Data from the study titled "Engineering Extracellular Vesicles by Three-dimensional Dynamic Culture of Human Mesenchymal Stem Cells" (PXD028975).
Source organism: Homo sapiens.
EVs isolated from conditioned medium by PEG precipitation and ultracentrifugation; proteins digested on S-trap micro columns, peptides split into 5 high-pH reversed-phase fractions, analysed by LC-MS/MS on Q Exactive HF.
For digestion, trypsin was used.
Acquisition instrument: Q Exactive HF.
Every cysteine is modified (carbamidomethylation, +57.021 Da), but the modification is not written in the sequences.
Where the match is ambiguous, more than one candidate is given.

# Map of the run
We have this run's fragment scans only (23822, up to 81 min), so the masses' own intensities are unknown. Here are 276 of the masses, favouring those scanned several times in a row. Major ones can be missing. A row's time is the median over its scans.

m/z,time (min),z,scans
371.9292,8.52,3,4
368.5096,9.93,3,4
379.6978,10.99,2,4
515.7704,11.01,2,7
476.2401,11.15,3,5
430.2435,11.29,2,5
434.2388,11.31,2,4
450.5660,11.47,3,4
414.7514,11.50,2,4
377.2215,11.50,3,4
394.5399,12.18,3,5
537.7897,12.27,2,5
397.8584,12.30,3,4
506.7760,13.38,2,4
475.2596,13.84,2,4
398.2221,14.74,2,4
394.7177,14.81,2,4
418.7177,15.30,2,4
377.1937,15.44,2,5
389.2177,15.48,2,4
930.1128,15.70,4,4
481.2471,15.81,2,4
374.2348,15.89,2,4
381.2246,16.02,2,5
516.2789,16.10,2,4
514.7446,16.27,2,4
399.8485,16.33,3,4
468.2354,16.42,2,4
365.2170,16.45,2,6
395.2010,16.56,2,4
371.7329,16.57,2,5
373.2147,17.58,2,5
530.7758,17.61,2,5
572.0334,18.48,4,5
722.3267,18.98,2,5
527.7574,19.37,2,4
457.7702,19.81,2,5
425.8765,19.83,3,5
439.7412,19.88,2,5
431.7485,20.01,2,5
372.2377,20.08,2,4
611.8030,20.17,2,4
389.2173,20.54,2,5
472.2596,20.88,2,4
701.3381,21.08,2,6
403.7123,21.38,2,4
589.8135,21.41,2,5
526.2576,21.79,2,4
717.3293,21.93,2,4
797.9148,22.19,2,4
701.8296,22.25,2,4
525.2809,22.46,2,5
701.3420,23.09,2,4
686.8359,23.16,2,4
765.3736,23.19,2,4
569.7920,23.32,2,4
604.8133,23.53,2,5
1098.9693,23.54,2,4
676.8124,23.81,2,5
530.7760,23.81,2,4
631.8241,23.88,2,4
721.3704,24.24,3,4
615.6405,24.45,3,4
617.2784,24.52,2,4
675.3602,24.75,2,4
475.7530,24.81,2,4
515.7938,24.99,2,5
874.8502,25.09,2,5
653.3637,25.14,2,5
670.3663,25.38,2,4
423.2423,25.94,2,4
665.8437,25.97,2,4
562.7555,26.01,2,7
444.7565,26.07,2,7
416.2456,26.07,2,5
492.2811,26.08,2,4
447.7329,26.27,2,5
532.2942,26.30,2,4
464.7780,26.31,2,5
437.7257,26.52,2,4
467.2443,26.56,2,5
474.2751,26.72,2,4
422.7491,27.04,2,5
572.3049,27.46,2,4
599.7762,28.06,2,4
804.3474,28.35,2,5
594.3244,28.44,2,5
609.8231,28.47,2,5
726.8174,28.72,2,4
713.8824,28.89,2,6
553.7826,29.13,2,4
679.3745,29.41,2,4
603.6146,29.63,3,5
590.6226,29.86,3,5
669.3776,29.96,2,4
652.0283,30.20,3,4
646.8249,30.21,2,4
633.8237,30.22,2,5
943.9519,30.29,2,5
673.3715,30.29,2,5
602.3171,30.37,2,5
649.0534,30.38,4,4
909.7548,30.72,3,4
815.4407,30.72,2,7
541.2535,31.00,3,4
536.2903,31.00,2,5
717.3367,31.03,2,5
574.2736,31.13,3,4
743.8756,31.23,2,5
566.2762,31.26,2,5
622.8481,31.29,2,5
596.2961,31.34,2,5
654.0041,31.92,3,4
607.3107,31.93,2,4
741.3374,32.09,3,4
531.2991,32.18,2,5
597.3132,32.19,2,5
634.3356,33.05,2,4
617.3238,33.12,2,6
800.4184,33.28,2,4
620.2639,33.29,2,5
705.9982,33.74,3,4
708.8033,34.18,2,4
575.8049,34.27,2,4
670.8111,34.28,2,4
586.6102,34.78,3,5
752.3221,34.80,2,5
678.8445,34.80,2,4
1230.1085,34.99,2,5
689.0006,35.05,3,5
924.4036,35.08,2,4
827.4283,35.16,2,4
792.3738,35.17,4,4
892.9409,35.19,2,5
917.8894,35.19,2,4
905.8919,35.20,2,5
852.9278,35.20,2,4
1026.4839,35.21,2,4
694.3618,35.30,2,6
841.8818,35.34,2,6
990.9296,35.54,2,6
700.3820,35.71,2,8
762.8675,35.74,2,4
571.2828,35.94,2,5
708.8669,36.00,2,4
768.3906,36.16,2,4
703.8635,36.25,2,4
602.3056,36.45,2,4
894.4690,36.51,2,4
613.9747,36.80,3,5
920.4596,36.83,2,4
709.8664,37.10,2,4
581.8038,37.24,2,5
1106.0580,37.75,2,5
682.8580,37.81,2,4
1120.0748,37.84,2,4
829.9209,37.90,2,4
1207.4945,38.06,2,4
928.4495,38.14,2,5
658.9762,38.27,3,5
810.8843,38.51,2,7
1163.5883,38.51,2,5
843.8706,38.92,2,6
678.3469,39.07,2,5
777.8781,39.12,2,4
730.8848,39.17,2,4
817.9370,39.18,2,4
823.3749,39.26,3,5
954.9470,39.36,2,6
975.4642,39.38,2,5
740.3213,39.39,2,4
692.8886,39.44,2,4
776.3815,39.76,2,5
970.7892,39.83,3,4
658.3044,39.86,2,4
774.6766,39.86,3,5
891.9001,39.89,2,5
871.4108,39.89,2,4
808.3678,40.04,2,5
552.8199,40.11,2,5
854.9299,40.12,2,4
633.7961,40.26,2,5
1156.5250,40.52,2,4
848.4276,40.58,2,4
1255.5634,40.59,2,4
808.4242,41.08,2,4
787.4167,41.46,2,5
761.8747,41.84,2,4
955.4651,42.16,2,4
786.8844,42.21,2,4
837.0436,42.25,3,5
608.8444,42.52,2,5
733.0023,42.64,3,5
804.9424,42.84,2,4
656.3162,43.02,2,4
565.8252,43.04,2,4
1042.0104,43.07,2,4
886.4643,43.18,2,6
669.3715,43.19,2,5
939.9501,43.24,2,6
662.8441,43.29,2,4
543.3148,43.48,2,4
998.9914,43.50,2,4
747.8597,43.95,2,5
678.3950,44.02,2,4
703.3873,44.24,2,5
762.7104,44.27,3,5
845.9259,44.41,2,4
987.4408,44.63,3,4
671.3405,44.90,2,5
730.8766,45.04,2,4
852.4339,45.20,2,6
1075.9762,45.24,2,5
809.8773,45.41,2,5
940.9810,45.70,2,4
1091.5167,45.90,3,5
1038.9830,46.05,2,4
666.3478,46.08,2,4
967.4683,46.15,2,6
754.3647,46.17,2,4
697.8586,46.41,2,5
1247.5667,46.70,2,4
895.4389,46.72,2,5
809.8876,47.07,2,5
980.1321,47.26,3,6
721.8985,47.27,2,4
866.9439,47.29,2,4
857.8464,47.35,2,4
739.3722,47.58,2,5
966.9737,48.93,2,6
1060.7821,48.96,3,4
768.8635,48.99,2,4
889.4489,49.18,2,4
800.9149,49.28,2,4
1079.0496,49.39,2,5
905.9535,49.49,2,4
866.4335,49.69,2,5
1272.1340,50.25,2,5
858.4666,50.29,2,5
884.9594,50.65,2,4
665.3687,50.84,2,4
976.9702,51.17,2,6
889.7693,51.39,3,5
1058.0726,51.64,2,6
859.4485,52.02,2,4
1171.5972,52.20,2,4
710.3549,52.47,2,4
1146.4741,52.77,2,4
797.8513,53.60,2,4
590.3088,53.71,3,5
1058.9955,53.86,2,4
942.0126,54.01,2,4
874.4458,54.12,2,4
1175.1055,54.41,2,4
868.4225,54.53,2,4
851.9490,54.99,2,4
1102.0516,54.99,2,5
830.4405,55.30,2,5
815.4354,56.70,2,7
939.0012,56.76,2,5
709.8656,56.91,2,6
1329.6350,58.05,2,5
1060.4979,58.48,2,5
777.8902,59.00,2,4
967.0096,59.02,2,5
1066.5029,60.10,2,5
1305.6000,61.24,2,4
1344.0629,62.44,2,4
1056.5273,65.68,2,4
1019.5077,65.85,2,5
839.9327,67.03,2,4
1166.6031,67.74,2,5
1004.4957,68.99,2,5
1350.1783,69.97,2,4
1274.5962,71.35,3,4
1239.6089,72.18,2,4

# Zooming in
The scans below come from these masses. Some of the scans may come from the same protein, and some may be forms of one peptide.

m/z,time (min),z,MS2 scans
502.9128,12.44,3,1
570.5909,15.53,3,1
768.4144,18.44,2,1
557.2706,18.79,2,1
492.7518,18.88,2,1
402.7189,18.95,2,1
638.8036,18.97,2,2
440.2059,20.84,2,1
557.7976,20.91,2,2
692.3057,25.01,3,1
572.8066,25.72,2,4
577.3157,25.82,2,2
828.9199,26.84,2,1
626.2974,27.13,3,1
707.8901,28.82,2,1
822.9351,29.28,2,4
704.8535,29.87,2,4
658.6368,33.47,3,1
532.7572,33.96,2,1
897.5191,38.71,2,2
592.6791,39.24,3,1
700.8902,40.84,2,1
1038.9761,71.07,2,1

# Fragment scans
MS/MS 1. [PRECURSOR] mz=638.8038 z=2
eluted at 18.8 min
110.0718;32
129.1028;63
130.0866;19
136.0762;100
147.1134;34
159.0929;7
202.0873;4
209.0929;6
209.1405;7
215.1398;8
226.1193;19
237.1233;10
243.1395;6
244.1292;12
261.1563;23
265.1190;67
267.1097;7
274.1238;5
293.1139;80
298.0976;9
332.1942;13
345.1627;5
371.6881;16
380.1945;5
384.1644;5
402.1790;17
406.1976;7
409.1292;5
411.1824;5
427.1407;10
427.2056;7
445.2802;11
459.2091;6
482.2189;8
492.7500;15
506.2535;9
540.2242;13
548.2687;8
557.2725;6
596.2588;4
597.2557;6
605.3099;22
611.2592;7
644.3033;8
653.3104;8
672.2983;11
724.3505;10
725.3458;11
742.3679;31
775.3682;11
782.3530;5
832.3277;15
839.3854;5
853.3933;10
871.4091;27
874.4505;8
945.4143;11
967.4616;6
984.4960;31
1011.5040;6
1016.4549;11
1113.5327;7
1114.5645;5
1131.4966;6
First choice: YEIEHCLANK, 99%
Source protein: Alpha-2-macroglobulin (A2M, Q7SIH1, Bos taurus), a common contaminant
Matched peaks:
m/z 136.0762: immonium Y
m/z 293.1139: b2
m/z 265.1190: a2
m/z 129.1028: y1-H2O
m/z 147.1134: y1
m/z 110.0718: immonium H
m/z 984.4960: y8
m/z 742.3679: y6
m/z 871.4091: y7
m/z 261.1563: y2
m/z 605.3099: y5
m/z 130.0866: y1-NH3
m/z 371.6881: y6²⁺
m/z 492.7500: y8²⁺
m/z 832.3277: b6
m/z 332.1942: y3
m/z 540.2242: internal IEHC
m/z 244.1292: y2-NH3
m/z 445.2802: y4
m/z 945.4143: b7
m/z 725.3458: y6-NH3
m/z 672.2983: b5
m/z 1016.4549: b8
m/z 427.1407: internal EHC
m/z 853.3933: y7-H2O
m/z 298.0976: internal HC
m/z 548.2687: y9-H2O²⁺
m/z 482.2189: internal HCLA
m/z 644.3033: a5
m/z 406.1976: b3
m/z 267.1097: internal EH
m/z 427.2056: y7-H2O²⁺
m/z 1113.5327: y9
m/z 557.2725: y9²⁺
m/z 967.4616: y8-NH3
m/z 411.1824: internal HCL
m/z 380.1945: internal IEH
m/z 345.1627: internal CLA
m/z 274.1238: internal CL
m/z 409.1292: internal EHC-H2O

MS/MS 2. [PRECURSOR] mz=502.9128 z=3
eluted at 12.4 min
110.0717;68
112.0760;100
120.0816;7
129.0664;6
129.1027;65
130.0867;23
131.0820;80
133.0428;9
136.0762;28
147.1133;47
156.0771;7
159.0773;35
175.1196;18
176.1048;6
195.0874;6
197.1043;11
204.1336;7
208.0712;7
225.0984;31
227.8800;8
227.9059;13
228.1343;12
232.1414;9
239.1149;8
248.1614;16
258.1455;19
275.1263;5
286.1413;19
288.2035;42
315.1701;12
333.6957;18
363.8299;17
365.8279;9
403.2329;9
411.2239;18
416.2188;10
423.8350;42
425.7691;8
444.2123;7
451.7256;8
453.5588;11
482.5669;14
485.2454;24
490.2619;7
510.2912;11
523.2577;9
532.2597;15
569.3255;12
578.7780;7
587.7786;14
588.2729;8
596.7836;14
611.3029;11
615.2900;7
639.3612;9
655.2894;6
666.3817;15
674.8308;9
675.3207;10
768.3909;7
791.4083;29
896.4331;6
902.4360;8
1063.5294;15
First choice: SAK[Formyl]EGSQGSHVYTK, 90%
Source protein: Alpha-2-macroglobulin (A2M, Q7SIH1, Bos taurus), a common contaminant
Matched peaks:
m/z 131.0820: a2
m/z 110.0717: immonium H
m/z 129.1027: y1-H2O
m/z 147.1133: y1
m/z 159.0773: b2
m/z 225.0984: internal SH
m/z 791.4083: y7
m/z 136.0762: immonium Y
m/z 130.0867: y1-NH3
m/z 258.1455: internal K[Formyl]E-CO
m/z 286.1413: internal K[Formyl]E
m/z 411.2239: y3
m/z 248.1614: y2
m/z 532.2597: y10²⁺
m/z 1063.5294: y10
m/z 587.7786: y11-H2O²⁺
m/z 596.7836: y11²⁺
m/z 315.1701: b3
m/z 228.1343: internal AK[Formyl]
m/z 197.1043: internal SH-CO
m/z 510.2912: y4
m/z 416.2188: a4
m/z 523.2577: y10-H2O²⁺
m/z 674.8308: y12²⁺
m/z 451.7256: y8-NH3²⁺
m/z 902.4360: y8-NH3
m/z 588.2729: b6
m/z 444.2123: b4

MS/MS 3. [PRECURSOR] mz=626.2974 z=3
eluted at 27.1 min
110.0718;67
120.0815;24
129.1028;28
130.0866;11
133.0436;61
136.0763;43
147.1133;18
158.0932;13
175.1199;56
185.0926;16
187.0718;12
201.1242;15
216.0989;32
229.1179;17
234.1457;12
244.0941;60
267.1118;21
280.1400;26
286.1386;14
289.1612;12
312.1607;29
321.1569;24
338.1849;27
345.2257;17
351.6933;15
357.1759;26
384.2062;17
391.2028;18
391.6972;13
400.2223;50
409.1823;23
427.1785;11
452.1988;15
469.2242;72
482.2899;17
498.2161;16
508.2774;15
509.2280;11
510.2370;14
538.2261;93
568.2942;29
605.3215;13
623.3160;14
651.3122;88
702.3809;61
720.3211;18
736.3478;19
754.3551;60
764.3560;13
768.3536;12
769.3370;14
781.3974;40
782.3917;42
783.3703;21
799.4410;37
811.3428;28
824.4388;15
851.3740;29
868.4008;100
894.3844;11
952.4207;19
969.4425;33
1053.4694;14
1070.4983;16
First choice: FVHFDDTSEPPTETVR, 90%
Source protein: Alpha-2-macroglobulin (A2M, Q7SIH1, Bos taurus), a common contaminant
Matched peaks:
m/z 110.0718: immonium H
m/z 702.3809: y6
m/z 175.1199: y1
m/z 400.2223: y7²⁺
m/z 799.4410: y7
m/z 120.0815: immonium F
m/z 384.2062: b3
m/z 351.6933: y6²⁺
m/z 158.0932: y1-NH3
m/z 605.3215: y5

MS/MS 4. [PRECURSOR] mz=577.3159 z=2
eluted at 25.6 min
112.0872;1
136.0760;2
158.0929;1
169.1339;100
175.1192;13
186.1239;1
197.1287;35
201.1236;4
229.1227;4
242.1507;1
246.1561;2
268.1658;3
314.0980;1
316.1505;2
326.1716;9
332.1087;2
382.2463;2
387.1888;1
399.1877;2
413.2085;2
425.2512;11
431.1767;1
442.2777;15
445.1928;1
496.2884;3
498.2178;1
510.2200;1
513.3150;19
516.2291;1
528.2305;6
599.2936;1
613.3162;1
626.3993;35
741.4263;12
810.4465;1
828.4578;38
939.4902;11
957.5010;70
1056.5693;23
First choice: PVESDIAPVAR, 99%
Source protein: Alpha-2-macroglobulin (A2M, Q7SIH1, Bos taurus), a common contaminant
Matched peaks:
m/z 169.1339: a2
m/z 957.5010: y9
m/z 828.4578: y8
m/z 197.1287: b2
m/z 626.3993: y6
m/z 1056.5693: y10
m/z 513.3150: y5
m/z 442.2777: y4
m/z 175.1192: y1
m/z 741.4263: y7
m/z 939.4902: y9-H2O
m/z 425.2512: y4-NH3
m/z 326.1716: b3
m/z 528.2305: b5
m/z 268.1658: internal APV
m/z 496.2884: y5-NH3
m/z 332.1087: internal ESD
m/z 246.1561: y2
m/z 316.1505: internal VES
m/z 510.2200: b5-H2O
m/z 158.0929: y1-NH3
m/z 314.0980: internal ESD-H2O
m/z 810.4465: y8-H2O
m/z 431.1767: internal VESD
m/z 112.0872: immonium R-NH3
m/z 445.1928: internal ESDI
m/z 387.1888: internal SDIA

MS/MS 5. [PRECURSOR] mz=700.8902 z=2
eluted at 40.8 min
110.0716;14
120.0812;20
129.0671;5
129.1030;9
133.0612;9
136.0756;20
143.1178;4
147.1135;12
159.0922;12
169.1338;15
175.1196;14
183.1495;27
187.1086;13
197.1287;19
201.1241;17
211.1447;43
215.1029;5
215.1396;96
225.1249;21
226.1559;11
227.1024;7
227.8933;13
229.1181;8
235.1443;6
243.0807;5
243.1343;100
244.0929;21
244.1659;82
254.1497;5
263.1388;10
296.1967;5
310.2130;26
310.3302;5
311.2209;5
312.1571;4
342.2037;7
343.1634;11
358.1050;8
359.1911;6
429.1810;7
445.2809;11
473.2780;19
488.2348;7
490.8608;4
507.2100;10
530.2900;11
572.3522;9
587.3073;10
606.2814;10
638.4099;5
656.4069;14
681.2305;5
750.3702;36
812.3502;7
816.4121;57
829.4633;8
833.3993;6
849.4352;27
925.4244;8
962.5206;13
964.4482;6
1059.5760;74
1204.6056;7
First choice: ELVPLVYVEDPK, 99%
Source protein: Alpha-2-macroglobulin (A2M, Q7SIH1, Bos taurus), a common contaminant
Matched peaks:
m/z 243.1343: b2
m/z 215.1396: a2
m/z 244.1659: y2
m/z 1059.5760: y9
m/z 211.1447: internal PL
m/z 750.3702: y6
m/z 183.1495: internal PL-CO
m/z 849.4352: y7
m/z 310.2130: internal LVP
m/z 225.1249: b2-H2O
m/z 136.0756: immonium Y
m/z 473.2780: internal PLVY
m/z 197.1287: internal VP
m/z 201.1241: internal VE-CO
m/z 169.1338: internal VP-CO
m/z 962.5206: y8
m/z 147.1135: y1
m/z 530.2900: y9²⁺
m/z 226.1559: y2-H2O
m/z 507.2100: internal YVED
m/z 587.3073: y5
m/z 263.1388: internal VY
m/z 129.1030: y1-H2O
m/z 229.1181: internal VE
m/z 342.2037: b3
m/z 488.2348: y4
m/z 359.1911: y3
m/z 235.1443: internal VY-CO

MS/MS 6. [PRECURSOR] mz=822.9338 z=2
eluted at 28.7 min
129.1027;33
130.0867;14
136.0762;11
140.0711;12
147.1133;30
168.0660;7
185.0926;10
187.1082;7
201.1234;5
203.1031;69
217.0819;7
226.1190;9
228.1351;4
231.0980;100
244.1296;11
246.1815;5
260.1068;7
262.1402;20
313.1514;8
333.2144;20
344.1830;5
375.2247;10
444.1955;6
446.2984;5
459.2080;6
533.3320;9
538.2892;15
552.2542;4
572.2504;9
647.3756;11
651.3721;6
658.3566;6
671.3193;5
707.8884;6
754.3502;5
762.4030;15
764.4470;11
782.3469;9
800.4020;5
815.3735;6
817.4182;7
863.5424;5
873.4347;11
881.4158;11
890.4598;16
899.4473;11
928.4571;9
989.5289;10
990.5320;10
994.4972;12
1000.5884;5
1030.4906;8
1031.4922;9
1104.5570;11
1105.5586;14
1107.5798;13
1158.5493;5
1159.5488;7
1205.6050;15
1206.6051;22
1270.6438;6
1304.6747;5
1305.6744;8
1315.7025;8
First choice: TEVSNNHVLIYLDK, 99%
Source protein: Alpha-2-macroglobulin (A2M, Q7SIH1, Bos taurus), a common contaminant
Matched peaks:
m/z 231.0980: b2
m/z 203.1031: a2
m/z 129.1027: y1-H2O
m/z 147.1133: y1
m/z 262.1402: y2
m/z 538.2892: y4
m/z 130.0867: y1-NH3
m/z 1107.5798: b10
m/z 994.4972: b9
m/z 244.1296: y2-H2O
m/z 881.4158: b8
m/z 136.0762: immonium Y
m/z 375.2247: y3
m/z 782.3469: b7
m/z 1315.7025: y11
m/z 187.1082: internal VS
m/z 658.3566: y11²⁺
m/z 651.3721: y5
m/z 707.8884: y12²⁺
m/z 1270.6438: b11
m/z 754.3502: a7
m/z 1000.5884: y8
Likely interfering peptide: TEIDKPSQMQVTDVQDNSISVK [z=3] - y2 246.1815, y3 333.2144, b3 344.1830, y4 446.2984, b4 459.2080, y5 533.3320, y6 647.3756, y7 762.4030, y8 890.4598, b8 899.4473, y9 989.5289, b9 1030.4906, y10 1104.5570, b10 1158.5493, y11 1205.6050, y12 1304.6747

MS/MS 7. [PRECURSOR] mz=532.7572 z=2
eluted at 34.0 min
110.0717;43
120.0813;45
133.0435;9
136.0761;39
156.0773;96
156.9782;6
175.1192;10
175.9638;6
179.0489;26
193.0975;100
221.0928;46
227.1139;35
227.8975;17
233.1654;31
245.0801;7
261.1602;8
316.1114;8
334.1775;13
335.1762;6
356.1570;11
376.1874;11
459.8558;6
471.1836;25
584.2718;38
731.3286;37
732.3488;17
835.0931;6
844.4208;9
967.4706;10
First choice: GYIFIDEAH, 99%
Source protein: Alpha-2-macroglobulin (A2M, Q7SIH1, Bos taurus), a common contaminant
Matched peaks:
m/z 193.0975: a2
m/z 156.0773: y1
m/z 221.0928: b2
m/z 120.0813: immonium F
m/z 110.0717: immonium H
m/z 136.0761: immonium Y
m/z 584.2718: y5
m/z 731.3286: y6
m/z 227.1139: y2
m/z 233.1654: internal IF-CO
m/z 471.1836: y4
m/z 334.1775: b3
m/z 356.1570: y3
m/z 376.1874: internal FID
m/z 844.4208: y7
m/z 261.1602: internal IF

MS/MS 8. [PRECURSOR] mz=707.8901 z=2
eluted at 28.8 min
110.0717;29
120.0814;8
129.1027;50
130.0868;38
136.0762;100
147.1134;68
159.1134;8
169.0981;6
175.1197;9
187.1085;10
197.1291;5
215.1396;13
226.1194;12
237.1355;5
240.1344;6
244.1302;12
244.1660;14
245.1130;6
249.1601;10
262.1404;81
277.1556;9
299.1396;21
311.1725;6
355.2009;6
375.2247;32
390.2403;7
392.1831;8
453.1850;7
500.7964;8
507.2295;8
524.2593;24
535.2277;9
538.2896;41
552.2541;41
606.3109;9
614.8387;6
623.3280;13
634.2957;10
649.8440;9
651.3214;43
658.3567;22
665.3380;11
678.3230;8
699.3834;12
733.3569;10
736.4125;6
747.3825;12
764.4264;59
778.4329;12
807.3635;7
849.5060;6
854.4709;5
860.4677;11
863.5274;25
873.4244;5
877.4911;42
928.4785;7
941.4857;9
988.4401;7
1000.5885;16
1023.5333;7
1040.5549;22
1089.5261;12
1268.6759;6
Compared with scan 6, the neutral mass is about 230.09 Da lighter. Recurring here: scan 6's y1, y2, y3, y4, y8 and y11²⁺. Moved by the same mass: that scan's b7 to 552.2541 (b5 here), b8 to 651.3214 (b6 here), b10 to 877.4911 (b8 here), b11 to 1040.5549 (b9 here).
First choice: VSNNHVLIYLDK, 99%
Source protein: Alpha-2-macroglobulin (A2M, Q7SIH1, Bos taurus), a common contaminant
Matched peaks:
m/z 136.0762: immonium Y
m/z 262.1404: y2
m/z 147.1134: y1
m/z 129.1027: y1-H2O
m/z 651.3214: b6
m/z 877.4911: b8
m/z 538.2896: y4
m/z 552.2541: b5
m/z 130.0868: y1-NH3
m/z 375.2247: y3
m/z 110.0717: immonium H
m/z 863.5274: y7
m/z 524.2593: a5
m/z 1040.5549: b9
m/z 658.3567: y11²⁺
m/z 1000.5885: y8
m/z 623.3280: a6
m/z 244.1302: y2-H2O
m/z 747.3825: b7-NH3
m/z 699.3834: p-NH3²⁺
m/z 860.4677: b8-NH3
m/z 634.2957: b6-NH3
m/z 187.1085: b2
m/z 249.1601: internal IY-CO
m/z 649.8440: y11-NH3²⁺
m/z 277.1556: internal IY
m/z 535.2277: b5-NH3
m/z 392.1831: internal YLD
m/z 159.1134: a2
m/z 500.7964: y8²⁺
m/z 390.2403: internal LIY
m/z 453.1850: internal SNNH
m/z 1023.5333: b9-NH3
m/z 614.8387: y10²⁺
m/z 169.0981: b2-H2O
m/z 245.1130: y2-NH3
m/z 1268.6759: b11
m/z 237.1355: internal HV

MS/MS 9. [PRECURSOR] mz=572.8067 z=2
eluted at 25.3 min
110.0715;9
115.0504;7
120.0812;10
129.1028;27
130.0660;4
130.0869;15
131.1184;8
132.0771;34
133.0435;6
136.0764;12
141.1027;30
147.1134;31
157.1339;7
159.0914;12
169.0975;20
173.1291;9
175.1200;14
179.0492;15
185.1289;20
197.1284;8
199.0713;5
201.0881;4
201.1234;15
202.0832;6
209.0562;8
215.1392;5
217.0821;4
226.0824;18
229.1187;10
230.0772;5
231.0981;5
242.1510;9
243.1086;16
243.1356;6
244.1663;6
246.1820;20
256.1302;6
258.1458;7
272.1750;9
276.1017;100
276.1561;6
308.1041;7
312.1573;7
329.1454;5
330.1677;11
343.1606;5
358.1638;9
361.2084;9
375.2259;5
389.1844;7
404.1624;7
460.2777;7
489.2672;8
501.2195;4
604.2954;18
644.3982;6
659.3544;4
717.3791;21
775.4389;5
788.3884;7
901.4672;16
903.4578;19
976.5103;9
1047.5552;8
First choice: PASNMAIVDVK, 99%
Source protein: Alpha-2-macroglobulin (A2M, Q7SIH1, Bos taurus), a common contaminant
Matched peaks:
m/z 147.1134: y1
m/z 141.1027: a2
m/z 129.1028: y1-H2O
m/z 246.1820: y2
m/z 169.0975: b2
m/z 130.0869: y1-NH3
m/z 361.2084: y3
m/z 976.5103: y9
m/z 1047.5552: y10
m/z 460.2777: y4
m/z 404.1624: internal ASNM
m/z 644.3982: y6
m/z 256.1302: b3
m/z 775.4389: y7
m/z 501.2195: b5

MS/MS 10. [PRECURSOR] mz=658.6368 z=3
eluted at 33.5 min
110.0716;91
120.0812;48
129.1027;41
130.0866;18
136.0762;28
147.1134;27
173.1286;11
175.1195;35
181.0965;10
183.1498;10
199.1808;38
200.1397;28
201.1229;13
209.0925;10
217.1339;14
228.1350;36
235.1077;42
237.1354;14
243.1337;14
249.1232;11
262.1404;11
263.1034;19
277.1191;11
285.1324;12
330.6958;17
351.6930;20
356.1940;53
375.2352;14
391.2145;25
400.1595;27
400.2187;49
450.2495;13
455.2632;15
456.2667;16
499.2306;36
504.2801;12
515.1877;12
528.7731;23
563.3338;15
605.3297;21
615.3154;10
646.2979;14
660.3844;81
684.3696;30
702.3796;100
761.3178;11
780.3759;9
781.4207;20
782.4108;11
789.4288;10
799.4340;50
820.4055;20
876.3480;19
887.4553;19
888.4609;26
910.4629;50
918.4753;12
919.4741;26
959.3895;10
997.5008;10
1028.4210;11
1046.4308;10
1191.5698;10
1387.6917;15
First choice: DFVHFDDT[Dehydrated]SEPPTETVR, 35% or DFVHFDDTSE[Dehydrated]PPTETVR, 25% or DFVHFDDTS[Dehydrated]EPPTETVR, 25%
Source protein: Alpha-2-macroglobulin (A2M, Q7SIH1, Bos taurus), a common contaminant
Matched peaks (best match):
m/z 702.3796: y6
m/z 110.0716: immonium H
m/z 799.4340: y7
m/z 910.4629: y8-H2O
m/z 400.2187: y7²⁺
m/z 120.0812: immonium F
m/z 235.1077: a2
m/z 499.2306: b4
m/z 175.1195: y1
m/z 684.3696: y6-H2O
m/z 400.1595: internal HFD
m/z 391.2145: y7-H2O²⁺
m/z 605.3297: y5
m/z 781.4207: y7-H2O
m/z 351.6930: y6²⁺
m/z 263.1034: b2
m/z 876.3480: b7
m/z 375.2352: y3
m/z 646.2979: b5
m/z 237.1354: internal VH
m/z 201.1229: internal TV
m/z 285.1324: internal HF
m/z 504.2801: y4
m/z 515.1877: internal HFDD
m/z 761.3178: b6
m/z 1028.4210: b9-H2O
m/z 782.4108: y7-NH3
m/z 173.1286: internal TV-CO
m/z 1046.4308: b9
m/z 997.5008: y9-H2O
m/z 959.3895: b8

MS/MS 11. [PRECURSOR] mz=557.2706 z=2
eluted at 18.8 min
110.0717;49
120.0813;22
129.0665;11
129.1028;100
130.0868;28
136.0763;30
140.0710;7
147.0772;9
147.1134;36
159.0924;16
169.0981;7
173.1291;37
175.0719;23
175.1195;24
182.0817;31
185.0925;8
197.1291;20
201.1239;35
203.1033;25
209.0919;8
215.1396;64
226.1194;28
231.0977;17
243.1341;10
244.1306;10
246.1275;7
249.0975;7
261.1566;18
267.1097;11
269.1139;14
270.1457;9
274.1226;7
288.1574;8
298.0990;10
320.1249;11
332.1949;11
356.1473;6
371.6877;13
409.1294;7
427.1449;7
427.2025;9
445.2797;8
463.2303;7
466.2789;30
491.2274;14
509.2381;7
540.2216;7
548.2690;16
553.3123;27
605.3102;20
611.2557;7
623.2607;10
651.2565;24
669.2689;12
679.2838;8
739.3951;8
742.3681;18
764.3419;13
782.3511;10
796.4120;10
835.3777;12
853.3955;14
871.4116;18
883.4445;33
Compared with scan 1, the neutral mass is about 163.07 Da lighter. Recurring here: that scan's y1, y2, y3, y4, y5, y6, y6²⁺ and y7. Moved by the same mass: scan 1's b3 to 243.1341 (b2 here), b5 to 509.2381 (b4 here), b6 to 669.2689 (b5 here), b7 to 782.3511 (b6 here), b8 to 853.3955 (b7 here).
First choice: EIEHCLANK, 99%
Source protein: Alpha-2-macroglobulin (A2M, Q7SIH1, Bos taurus), a common contaminant
Matched peaks:
m/z 129.1028: y1-H2O
m/z 215.1396: a2
m/z 110.0717: immonium H
m/z 147.1134: y1
m/z 130.0868: y1-NH3
m/z 651.2565: b5-H2O
m/z 605.3102: y5
m/z 261.1566: y2
m/z 871.4116: y7
m/z 742.3681: y6
m/z 548.2690: p-H2O²⁺
m/z 853.3955: b7
m/z 491.2274: b4-H2O
m/z 371.6877: y6²⁺
m/z 764.3419: b6-H2O
m/z 835.3777: b7-H2O
m/z 669.2689: b5
m/z 332.1949: y3
m/z 244.1306: y2-NH3
m/z 782.3511: b6
m/z 243.1341: b2
m/z 427.2025: b7²⁺
m/z 445.2797: y4
m/z 540.2216: internal IEHC
m/z 509.2381: b4

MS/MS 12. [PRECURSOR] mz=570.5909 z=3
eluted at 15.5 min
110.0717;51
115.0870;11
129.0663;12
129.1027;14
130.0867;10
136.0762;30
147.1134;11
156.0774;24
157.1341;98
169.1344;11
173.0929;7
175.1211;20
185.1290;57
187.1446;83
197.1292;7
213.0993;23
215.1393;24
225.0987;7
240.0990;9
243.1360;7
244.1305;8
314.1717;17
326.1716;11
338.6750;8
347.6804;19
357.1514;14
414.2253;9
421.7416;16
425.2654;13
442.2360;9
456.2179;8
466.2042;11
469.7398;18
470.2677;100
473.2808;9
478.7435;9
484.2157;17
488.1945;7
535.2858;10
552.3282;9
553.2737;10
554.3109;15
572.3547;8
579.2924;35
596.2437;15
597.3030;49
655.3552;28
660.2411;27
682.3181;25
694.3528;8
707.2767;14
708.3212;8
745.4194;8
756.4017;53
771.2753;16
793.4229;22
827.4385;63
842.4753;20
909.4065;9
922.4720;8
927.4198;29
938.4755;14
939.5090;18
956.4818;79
First choice: SGTHTLPVEQGDM[Oxidation]QGH, 99%
Source protein: Alpha-2-macroglobulin (A2M, Q7SIH1, Bos taurus), a common contaminant
Matched peaks:
m/z 110.0717: immonium H
m/z 597.3030: b6
m/z 579.2924: b6-H2O
m/z 660.2411: y6
m/z 156.0774: y1
m/z 213.0993: y2
m/z 793.4229: b8
m/z 347.6804: b7²⁺
m/z 484.2157: b5
m/z 771.2753: y7-NH3
m/z 596.2437: y6-CH4SO
m/z 466.2042: b5-H2O
m/z 326.1716: internal PVE
m/z 694.3528: b7
m/z 922.4720: b9
m/z 338.6750: b7-H2O²⁺
m/z 488.1945: y4

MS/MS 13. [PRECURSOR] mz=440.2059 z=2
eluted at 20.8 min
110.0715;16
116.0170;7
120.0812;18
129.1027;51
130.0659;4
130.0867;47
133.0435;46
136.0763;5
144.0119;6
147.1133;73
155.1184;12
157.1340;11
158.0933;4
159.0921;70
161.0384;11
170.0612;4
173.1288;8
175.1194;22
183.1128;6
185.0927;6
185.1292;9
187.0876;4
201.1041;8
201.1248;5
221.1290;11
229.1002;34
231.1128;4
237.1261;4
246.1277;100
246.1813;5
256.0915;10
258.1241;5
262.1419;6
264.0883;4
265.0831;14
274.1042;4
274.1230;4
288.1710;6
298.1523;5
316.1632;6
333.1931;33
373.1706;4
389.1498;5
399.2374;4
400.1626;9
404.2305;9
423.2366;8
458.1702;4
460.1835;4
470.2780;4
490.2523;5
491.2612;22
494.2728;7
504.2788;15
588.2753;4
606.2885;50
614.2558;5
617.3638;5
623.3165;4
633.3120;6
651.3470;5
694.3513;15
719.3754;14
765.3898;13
First choice: CLDSAWK, 99%
Source protein: Alpha-2-macroglobulin (A2M, Q7SIH1, Bos taurus), a common contaminant
Matched peaks:
m/z 246.1277: a2
m/z 147.1133: y1
m/z 159.0921: immonium W
m/z 129.1027: y1-H2O
m/z 606.2885: y5
m/z 130.0867: y1-NH3
m/z 133.0435: a1
m/z 333.1931: y2
m/z 491.2612: y4
m/z 719.3754: y6
m/z 256.0915: internal DSA-H2O
m/z 404.2305: y3
m/z 316.1632: y2-NH3
m/z 389.1498: b3
m/z 258.1241: internal AW
m/z 458.1702: b4-H2O
m/z 274.1042: internal DSA
m/z 588.2753: y5-H2O
m/z 274.1230: b2
m/z 460.1835: internal DSAW

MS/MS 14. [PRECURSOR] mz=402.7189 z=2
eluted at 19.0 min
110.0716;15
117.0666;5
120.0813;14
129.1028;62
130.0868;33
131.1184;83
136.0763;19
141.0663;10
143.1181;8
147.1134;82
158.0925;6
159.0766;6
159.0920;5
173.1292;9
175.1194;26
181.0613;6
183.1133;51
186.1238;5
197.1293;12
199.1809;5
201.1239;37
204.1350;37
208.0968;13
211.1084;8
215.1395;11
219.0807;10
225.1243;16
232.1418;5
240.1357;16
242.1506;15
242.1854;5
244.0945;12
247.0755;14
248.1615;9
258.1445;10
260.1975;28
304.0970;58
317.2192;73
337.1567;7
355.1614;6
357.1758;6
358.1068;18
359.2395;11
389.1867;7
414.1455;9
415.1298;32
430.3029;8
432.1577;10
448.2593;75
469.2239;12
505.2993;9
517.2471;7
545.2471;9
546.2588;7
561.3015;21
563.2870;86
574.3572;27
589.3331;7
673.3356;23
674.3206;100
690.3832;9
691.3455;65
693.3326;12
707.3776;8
First choice: LQDMGLK, 99%
Source protein: Alpha-2-macroglobulin (A2M, Q7SIH1, Bos taurus), a common contaminant
Matched peaks:
m/z 674.3206: y6-NH3
m/z 563.2870: y5
m/z 147.1134: y1
m/z 448.2593: y4
m/z 317.2192: y3
m/z 691.3455: y6
m/z 129.1028: y1-H2O
m/z 304.0970: internal DMG
m/z 130.0868: y1-NH3
m/z 260.1975: y2
m/z 673.3356: y6-H2O
m/z 225.1243: b2-NH3
m/z 242.1506: b2
m/z 247.0755: internal DM
m/z 244.0945: internal QD
m/z 219.0807: internal DM-CO
m/z 432.1577: internal QDMG
m/z 546.2588: y5-NH3
m/z 357.1758: b3
m/z 242.1854: y2-H2O

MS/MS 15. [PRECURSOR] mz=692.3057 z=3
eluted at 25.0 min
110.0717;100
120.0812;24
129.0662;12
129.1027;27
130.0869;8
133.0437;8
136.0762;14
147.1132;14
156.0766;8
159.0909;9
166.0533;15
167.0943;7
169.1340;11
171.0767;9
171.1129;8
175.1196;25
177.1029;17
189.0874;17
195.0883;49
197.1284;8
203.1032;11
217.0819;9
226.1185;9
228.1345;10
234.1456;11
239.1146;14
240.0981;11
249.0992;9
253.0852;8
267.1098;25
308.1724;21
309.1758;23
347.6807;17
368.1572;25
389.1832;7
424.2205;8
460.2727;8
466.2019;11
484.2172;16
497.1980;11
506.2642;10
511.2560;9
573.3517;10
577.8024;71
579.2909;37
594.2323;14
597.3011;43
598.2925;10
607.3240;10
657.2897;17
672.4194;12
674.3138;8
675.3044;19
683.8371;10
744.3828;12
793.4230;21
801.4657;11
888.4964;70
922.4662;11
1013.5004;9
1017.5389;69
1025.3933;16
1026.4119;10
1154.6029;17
Compared with scan 12, this peptide measures about 365.14 Da heavier. Recurring here: scan 12's b5, b6, b7²⁺, b8 and b9. Shifted by that mass: scan 12's y6 to 1025.3933 (y9 here).
First choice: SGTHTLPVEQGDMQGHFSM[Oxidation], 98%
Source protein: Alpha-2-macroglobulin (A2M, Q7SIH1, Bos taurus), a common contaminant
Matched peaks:
m/z 110.0717: immonium H
m/z 597.3011: b6
m/z 579.2909: b6-H2O
m/z 120.0812: immonium F
m/z 793.4230: b8
m/z 347.6807: b7²⁺
m/z 189.0874: y2-CH4SO
m/z 484.2172: b5
m/z 1025.3933: y9
m/z 166.0533: y1
m/z 594.2323: y5
m/z 466.2019: b5-H2O
m/z 922.4662: b9
m/z 511.2560: internal PVEQG
m/z 253.0852: y2

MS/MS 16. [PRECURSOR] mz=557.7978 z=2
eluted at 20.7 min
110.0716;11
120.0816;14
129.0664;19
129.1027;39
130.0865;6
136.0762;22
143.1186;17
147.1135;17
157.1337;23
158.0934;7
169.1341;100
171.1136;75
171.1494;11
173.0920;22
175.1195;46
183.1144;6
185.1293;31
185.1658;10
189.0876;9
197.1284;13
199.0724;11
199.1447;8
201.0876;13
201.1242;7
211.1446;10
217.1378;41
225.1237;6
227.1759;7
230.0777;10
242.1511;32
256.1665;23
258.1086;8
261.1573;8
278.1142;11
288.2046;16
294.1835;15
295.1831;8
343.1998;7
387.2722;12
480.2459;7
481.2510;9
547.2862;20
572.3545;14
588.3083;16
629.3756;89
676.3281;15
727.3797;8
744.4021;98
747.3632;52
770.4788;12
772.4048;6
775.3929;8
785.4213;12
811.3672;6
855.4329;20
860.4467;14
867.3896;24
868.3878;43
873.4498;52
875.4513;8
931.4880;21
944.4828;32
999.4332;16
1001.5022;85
First choice: LGAEDGGQVLR, 99%
Source protein: Alpha-2-macroglobulin (A2M, Q7SIH1, Bos taurus), a common contaminant
Matched peaks:
m/z 744.4021: y7
m/z 629.3756: y6
m/z 1001.5022: y10
m/z 171.1136: b2
m/z 873.4498: y8
m/z 175.1195: y1
m/z 242.1511: b3
m/z 944.4828: y9
m/z 173.0920: internal AE-CO
m/z 855.4329: y8-H2O
m/z 129.0664: internal GA
m/z 143.1186: a2
m/z 288.2046: y2
m/z 572.3545: y5
m/z 201.0876: internal AE
m/z 387.2722: y3
m/z 230.0777: internal DGG
m/z 258.1086: internal GAE
m/z 727.3797: y7-NH3
m/z 158.0934: y1-NH3

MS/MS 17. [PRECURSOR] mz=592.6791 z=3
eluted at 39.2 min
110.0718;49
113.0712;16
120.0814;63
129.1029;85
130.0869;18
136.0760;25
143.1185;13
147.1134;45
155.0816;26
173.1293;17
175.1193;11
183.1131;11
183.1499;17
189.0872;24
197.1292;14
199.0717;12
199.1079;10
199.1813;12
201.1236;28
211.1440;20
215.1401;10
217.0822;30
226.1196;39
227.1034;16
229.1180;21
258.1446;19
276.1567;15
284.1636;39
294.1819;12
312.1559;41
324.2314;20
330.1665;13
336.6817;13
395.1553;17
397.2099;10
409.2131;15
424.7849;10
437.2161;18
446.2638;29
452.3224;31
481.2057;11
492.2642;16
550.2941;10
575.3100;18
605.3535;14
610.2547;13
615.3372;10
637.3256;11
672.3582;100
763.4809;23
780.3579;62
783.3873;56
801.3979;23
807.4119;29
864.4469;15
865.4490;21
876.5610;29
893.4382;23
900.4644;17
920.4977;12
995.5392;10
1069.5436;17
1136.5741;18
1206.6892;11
First choice: unknown

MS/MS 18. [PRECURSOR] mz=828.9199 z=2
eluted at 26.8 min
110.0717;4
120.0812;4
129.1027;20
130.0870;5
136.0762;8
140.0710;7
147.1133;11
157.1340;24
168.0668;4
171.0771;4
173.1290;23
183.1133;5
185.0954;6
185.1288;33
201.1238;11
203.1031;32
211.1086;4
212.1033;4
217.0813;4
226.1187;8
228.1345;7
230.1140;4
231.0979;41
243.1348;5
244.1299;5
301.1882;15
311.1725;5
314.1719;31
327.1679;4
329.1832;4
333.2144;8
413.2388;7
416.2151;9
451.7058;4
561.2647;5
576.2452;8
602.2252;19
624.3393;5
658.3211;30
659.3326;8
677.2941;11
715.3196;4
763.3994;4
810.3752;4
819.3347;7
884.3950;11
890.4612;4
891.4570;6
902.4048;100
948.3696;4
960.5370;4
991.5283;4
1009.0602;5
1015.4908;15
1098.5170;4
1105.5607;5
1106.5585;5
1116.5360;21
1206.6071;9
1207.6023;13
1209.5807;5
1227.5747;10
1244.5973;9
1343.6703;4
First choice: ALEVQTLPQTCDGPK, 99%
Source protein: Alpha-2-macroglobulin (A2M, Q7SIH1, Bos taurus), a common contaminant
Matched peaks:
m/z 902.4048: y8
m/z 185.1288: b2
m/z 314.1719: b3
m/z 157.1340: a2
m/z 1116.5360: y10
m/z 129.1027: y1-H2O
m/z 602.2252: internal PQTCD
m/z 1015.4908: y9
m/z 301.1882: y3
m/z 677.2941: y6
m/z 147.1133: y1
m/z 884.3950: y8-H2O
m/z 1227.5747: y11-NH3
m/z 1244.5973: y11
m/z 416.2151: y4
m/z 226.1187: internal PQ
m/z 576.2452: y5
m/z 228.1345: internal VQ
m/z 413.2388: b4
m/z 311.1725: internal VQT-H2O
m/z 130.0870: y1-NH3
m/z 624.3393: b6-H2O
m/z 243.1348: internal LE
m/z 451.7058: y8²⁺
m/z 212.1033: internal QT-H2O
m/z 1343.6703: y12
m/z 327.1679: internal PQT
m/z 329.1832: internal VQT
m/z 230.1140: internal QT

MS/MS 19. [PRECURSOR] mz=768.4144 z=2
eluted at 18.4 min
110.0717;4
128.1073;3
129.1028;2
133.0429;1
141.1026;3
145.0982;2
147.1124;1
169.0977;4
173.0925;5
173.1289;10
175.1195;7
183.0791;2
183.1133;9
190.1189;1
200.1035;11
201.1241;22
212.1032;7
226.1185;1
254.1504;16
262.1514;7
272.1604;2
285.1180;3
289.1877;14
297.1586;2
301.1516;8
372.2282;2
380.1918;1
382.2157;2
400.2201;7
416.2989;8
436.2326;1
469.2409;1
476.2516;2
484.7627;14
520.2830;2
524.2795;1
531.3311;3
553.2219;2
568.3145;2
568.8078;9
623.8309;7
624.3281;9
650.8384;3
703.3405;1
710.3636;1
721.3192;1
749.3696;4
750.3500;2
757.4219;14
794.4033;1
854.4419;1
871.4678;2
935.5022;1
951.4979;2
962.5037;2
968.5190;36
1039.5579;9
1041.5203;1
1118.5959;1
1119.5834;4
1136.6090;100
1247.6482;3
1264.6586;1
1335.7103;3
First choice: VTAQPAPNPEDLKR, 99%
Source protein: Alpha-2-macroglobulin (A2M, Q7SIH1, Bos taurus), a common contaminant
Matched peaks:
m/z 1136.6090: y10
m/z 968.5190: y8
m/z 201.1241: b2
m/z 254.1504: b3-H2O
m/z 484.7627: y8²⁺
m/z 757.4219: y6
m/z 200.1035: internal AQ
m/z 173.1289: a2
m/z 624.3281: y11-NH3²⁺
m/z 568.8078: y10²⁺
m/z 183.1133: b2-H2O
m/z 1039.5579: y9
m/z 301.1516: internal TAQ
m/z 416.2989: y3
m/z 400.2201: b4
m/z 175.1195: y1
m/z 623.8309: y11-H2O²⁺
m/z 212.1032: internal PN
m/z 173.0925: internal TA
m/z 169.0977: internal PA
m/z 1119.5834: y10-NH3
m/z 1335.7103: y12
m/z 141.1026: internal PA-CO
m/z 531.3311: y4
m/z 1247.6482: y11-NH3
m/z 520.2830: y9²⁺
m/z 871.4678: y7
m/z 951.4979: y8-NH3
m/z 372.2282: a4
m/z 476.2516: y8-NH3²⁺
m/z 297.1586: internal AQP
m/z 272.1604: b3
m/z 568.3145: b6
m/z 145.0982: internal TA-CO
m/z 854.4419: y7-NH3
m/z 710.3636: y13-NH3²⁺
m/z 226.1185: internal QP
m/z 380.1918: internal PAPN
m/z 1264.6586: y11
m/z 1118.5959: y10-H2O
m/z 436.2326: y7²⁺

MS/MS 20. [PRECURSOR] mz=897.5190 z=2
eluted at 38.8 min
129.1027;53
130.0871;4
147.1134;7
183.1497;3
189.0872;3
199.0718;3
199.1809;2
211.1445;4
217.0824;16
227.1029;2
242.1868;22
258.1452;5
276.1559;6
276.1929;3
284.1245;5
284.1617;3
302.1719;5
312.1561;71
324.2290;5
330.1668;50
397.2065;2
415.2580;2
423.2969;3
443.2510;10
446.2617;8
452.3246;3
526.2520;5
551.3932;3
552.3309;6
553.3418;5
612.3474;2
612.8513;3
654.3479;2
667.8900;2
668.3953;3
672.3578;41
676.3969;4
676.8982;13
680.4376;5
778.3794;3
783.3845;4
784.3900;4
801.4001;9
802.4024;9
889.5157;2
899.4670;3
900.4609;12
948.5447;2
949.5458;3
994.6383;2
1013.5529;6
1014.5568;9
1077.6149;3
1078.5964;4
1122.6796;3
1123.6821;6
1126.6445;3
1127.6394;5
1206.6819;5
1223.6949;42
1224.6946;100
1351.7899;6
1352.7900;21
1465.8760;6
First choice: DTIIKPLLVEPEGLEK, 99%
Source protein: Alpha-2-macroglobulin (A2M, Q7SIH1, Bos taurus), a common contaminant
Matched peaks:
m/z 312.1561: b3-H2O
m/z 129.1027: y1-H2O
m/z 330.1668: b3
m/z 1223.6949: y11
m/z 672.3578: y6
m/z 242.1868: internal IK
m/z 217.0824: b2
m/z 900.4609: y8
m/z 443.2510: b4
m/z 802.4024: y7 isotope
m/z 801.4001: y7
m/z 446.2617: y4
m/z 147.1134: y1
m/z 1013.5529: y9
m/z 1351.7899: y12
m/z 276.1559: y2
m/z 324.2290: internal PLL
m/z 258.1452: y2-H2O
m/z 526.2520: internal PEGLE
m/z 302.1719: a3
m/z 284.1245: internal PEG
m/z 676.3969: y12²⁺
m/z 783.3845: y7-H2O
m/z 211.1445: internal PL
m/z 130.0871: y1-NH3
m/z 612.8513: y11²⁺ isotope
m/z 423.2969: internal PLLV
m/z 668.3953: b6
m/z 199.0718: b2-H2O
m/z 189.0872: a2
m/z 183.1497: internal PL-CO
m/z 452.3246: internal IIKP
m/z 1126.6445: y10
m/z 1122.6796: b10
m/z 654.3479: y6-H2O
m/z 397.2065: internal PEGL
m/z 227.1029: internal EP
m/z 612.3474: y11²⁺
m/z 415.2580: a4
m/z 667.8900: y12-NH3²⁺

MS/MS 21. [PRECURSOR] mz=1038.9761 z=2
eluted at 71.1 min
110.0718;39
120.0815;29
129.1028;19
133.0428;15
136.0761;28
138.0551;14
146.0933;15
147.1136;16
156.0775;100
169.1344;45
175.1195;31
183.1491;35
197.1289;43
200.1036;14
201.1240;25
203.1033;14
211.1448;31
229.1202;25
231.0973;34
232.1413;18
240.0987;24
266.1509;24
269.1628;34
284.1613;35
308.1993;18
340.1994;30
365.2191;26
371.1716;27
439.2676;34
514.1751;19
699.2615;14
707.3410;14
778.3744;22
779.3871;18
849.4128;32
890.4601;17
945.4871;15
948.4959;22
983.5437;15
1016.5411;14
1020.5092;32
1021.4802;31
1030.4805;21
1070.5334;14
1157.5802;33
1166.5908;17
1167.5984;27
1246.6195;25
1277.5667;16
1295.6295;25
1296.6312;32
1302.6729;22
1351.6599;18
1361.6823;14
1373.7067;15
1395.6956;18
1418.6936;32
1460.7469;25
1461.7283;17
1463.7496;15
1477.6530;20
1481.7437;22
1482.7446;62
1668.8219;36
First choice: QQNCQGGFSSTQDTVVALH, 99%
Source protein: Alpha-2-macroglobulin (A2M, Q7SIH1, Bos taurus), a common contaminant
Matched peaks:
m/z 156.0775: y1
m/z 110.0718: immonium H
m/z 439.2676: y4
m/z 269.1628: y2
m/z 1157.5802: y11
m/z 1418.6936: y14
m/z 340.1994: y3
m/z 120.0815: immonium F
m/z 371.1716: b3
m/z 240.0987: b2-NH3
m/z 1030.4805: p-NH3²⁺
m/z 514.1751: b4-NH3
m/z 133.0428: immonium C(cam)
m/z 699.2615: b6-NH3
m/z 1070.5334: y10
m/z 1361.6823: y13

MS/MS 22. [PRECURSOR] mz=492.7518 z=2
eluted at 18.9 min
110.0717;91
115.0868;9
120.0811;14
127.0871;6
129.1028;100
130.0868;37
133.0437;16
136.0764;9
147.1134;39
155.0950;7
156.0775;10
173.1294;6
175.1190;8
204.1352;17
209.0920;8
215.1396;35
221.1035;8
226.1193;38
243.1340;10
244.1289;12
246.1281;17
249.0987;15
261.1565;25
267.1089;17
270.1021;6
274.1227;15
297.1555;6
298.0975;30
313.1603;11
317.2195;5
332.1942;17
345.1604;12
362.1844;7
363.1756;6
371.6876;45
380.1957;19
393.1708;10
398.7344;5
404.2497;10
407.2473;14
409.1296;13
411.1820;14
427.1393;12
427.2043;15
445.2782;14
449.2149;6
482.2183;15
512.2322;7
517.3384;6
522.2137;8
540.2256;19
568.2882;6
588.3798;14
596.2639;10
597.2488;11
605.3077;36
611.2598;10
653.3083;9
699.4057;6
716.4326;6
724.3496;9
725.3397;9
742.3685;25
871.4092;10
Relative to scan 11, the neutral mass is about 129.04 Da lighter. Recurring here: scan 11's y1, y2, y3, y4, y5, y6, y6²⁺ and y7. Moved by the same mass: that scan's b4 to 380.1957 (b3 here), b5 to 540.2256 (b4 here), b6 to 653.3083 (b5 here), b7 to 724.3496 (b6 here).
First choice: IEHCLANK, 99%
Source protein: Alpha-2-macroglobulin (A2M, Q7SIH1, Bos taurus), a common contaminant
Matched peaks:
m/z 129.1028: y1-H2O
m/z 110.0717: immonium H
m/z 371.6876: y6²⁺
m/z 147.1134: y1
m/z 130.0868: y1-NH3
m/z 605.3077: y5
m/z 215.1396: a2
m/z 298.0975: internal HC
m/z 261.1565: y2
m/z 742.3685: y6
m/z 380.1957: b3
m/z 540.2256: b4
m/z 246.1281: internal CL-CO
m/z 332.1942: y3
m/z 267.1089: internal EH
m/z 133.0437: immonium C(cam)
m/z 482.2183: internal HCLA
m/z 274.1227: internal CL
m/z 427.2043: y7-H2O²⁺
m/z 249.0987: internal EH-H2O
m/z 411.1820: b7-NH3²⁺
m/z 445.2782: y4
m/z 409.1296: internal EHC-H2O
m/z 345.1604: internal CLA
m/z 427.1393: internal EHC
m/z 244.1289: y2-NH3
m/z 871.4092: y7
m/z 243.1340: b2
m/z 724.3496: b6
m/z 653.3083: b5
m/z 725.3397: y6-NH3
m/z 522.2137: b4-H2O
m/z 512.2322: a4
m/z 362.1844: b3-H2O
m/z 270.1021: internal HC-CO
m/z 363.1756: y6-NH3²⁺

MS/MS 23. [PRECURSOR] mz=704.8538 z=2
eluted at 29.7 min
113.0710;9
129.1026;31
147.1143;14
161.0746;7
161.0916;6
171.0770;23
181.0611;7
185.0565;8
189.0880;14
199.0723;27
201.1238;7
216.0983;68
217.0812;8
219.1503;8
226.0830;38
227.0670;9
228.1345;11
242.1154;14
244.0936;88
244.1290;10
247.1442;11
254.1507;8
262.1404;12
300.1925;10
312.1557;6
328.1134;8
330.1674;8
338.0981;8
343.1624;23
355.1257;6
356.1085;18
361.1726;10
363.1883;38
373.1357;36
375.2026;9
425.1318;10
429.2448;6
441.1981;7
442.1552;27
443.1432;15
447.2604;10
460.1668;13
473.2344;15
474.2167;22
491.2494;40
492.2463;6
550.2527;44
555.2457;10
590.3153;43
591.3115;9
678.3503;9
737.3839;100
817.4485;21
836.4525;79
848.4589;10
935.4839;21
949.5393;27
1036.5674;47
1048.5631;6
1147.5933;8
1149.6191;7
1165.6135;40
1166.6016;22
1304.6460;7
First choice: NEESLVFVQTDK, 99%
Source protein: Alpha-2-macroglobulin (A2M, Q7SIH1, Bos taurus), a common contaminant
Matched peaks:
m/z 737.3839: y6
m/z 244.0936: b2
m/z 836.4525: y7
m/z 216.0983: a2
m/z 1036.5674: y9
m/z 590.3153: y5
m/z 1165.6135: y10
m/z 491.2494: y4
m/z 226.0830: b2-H2O
m/z 363.1883: y3
m/z 373.1357: b3
m/z 129.1026: y1-H2O
m/z 949.5393: y8
m/z 442.1552: b4-H2O
m/z 199.0723: internal ES-H2O
m/z 474.2167: y4-NH3
m/z 356.1085: b3-NH3
m/z 473.2344: y4-H2O
m/z 443.1432: b4-NH3
m/z 189.0880: internal ES-CO
m/z 147.1143: y1
m/z 460.1668: b4
m/z 262.1404: y2
m/z 228.1345: internal VQ
m/z 247.1442: internal VF
m/z 300.1925: internal SLV
m/z 555.2457: b5-H2O
m/z 447.2604: internal SLVF
m/z 244.1290: y2-H2O
m/z 375.2026: internal FVQ
m/z 227.0670: b2-NH3
m/z 330.1674: internal ESL
m/z 219.1503: internal VF-CO
m/z 1147.5933: y10-H2O
m/z 217.0812: internal ES
m/z 201.1238: internal SL
m/z 312.1557: internal ESL-H2O
m/z 355.1257: b3-H2O

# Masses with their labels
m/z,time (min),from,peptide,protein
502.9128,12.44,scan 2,SAK[Formyl]EGSQGSHVYTK,"A2M of Bos taurus, a contaminant"
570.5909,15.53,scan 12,SGTHTLPVEQGDM[Oxidation]QGH,"A2M of Bos taurus, a contaminant"
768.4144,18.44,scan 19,VTAQPAPNPEDLKR,"A2M of Bos taurus, a contaminant"
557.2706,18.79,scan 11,EIEHCLANK,"A2M of Bos taurus, a contaminant"
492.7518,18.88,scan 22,IEHCLANK,"A2M of Bos taurus, a contaminant"
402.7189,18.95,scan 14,LQDMGLK,"A2M of Bos taurus, a contaminant"
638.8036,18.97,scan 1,YEIEHCLANK,"A2M of Bos taurus, a contaminant"
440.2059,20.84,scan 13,CLDSAWK,"A2M of Bos taurus, a contaminant"
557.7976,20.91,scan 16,LGAEDGGQVLR,"A2M of Bos taurus, a contaminant"
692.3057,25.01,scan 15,SGTHTLPVEQGDMQGHFSM[Oxidation],"A2M of Bos taurus, a contaminant"
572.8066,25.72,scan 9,PASNMAIVDVK,"A2M of Bos taurus, a contaminant"
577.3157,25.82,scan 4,PVESDIAPVAR,"A2M of Bos taurus, a contaminant"
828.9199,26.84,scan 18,ALEVQTLPQTCDGPK,"A2M of Bos taurus, a contaminant"
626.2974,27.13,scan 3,FVHFDDTSEPPTETVR,"A2M of Bos taurus, a contaminant"
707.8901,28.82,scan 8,VSNNHVLIYLDK,"A2M of Bos taurus, a contaminant"
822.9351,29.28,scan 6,TEVSNNHVLIYLDK,"A2M of Bos taurus, a contaminant"
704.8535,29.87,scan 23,NEESLVFVQTDK,"A2M of Bos taurus, a contaminant"
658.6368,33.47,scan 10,DFVHFDDT[Dehydrated]SEPPTETVR (site uncertain),"A2M of Bos taurus, a contaminant"
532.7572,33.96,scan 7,GYIFIDEAH,"A2M of Bos taurus, a contaminant"
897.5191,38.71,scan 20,DTIIKPLLVEPEGLEK,"A2M of Bos taurus, a contaminant"
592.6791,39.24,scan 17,no label,-
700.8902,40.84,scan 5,ELVPLVYVEDPK,"A2M of Bos taurus, a contaminant"
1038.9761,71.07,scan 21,QQNCQGGFSSTQDTVVALH,"A2M of Bos taurus, a contaminant"

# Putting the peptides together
- Scans 1, 2, 3, 4, 5, 6, 7, 8, 9, 10, 11, 12, 13, 14, 15, 16, 18, 19, 20, 21, 22 and 23: 22 peptides of Alpha-2-macroglobulin (A2M, Q7SIH1, Bos taurus), a common contaminant. These scans cover residues 124-135, 160-171, 508-526, 529-539, 558-567, 672-678, 718-734, 898-913, 930-940, 1091-1099, 1164-1184, 1254-1267, 1278-1296, 1379-1393, 1411-1421 and 1444-1457 of its 1510 residues.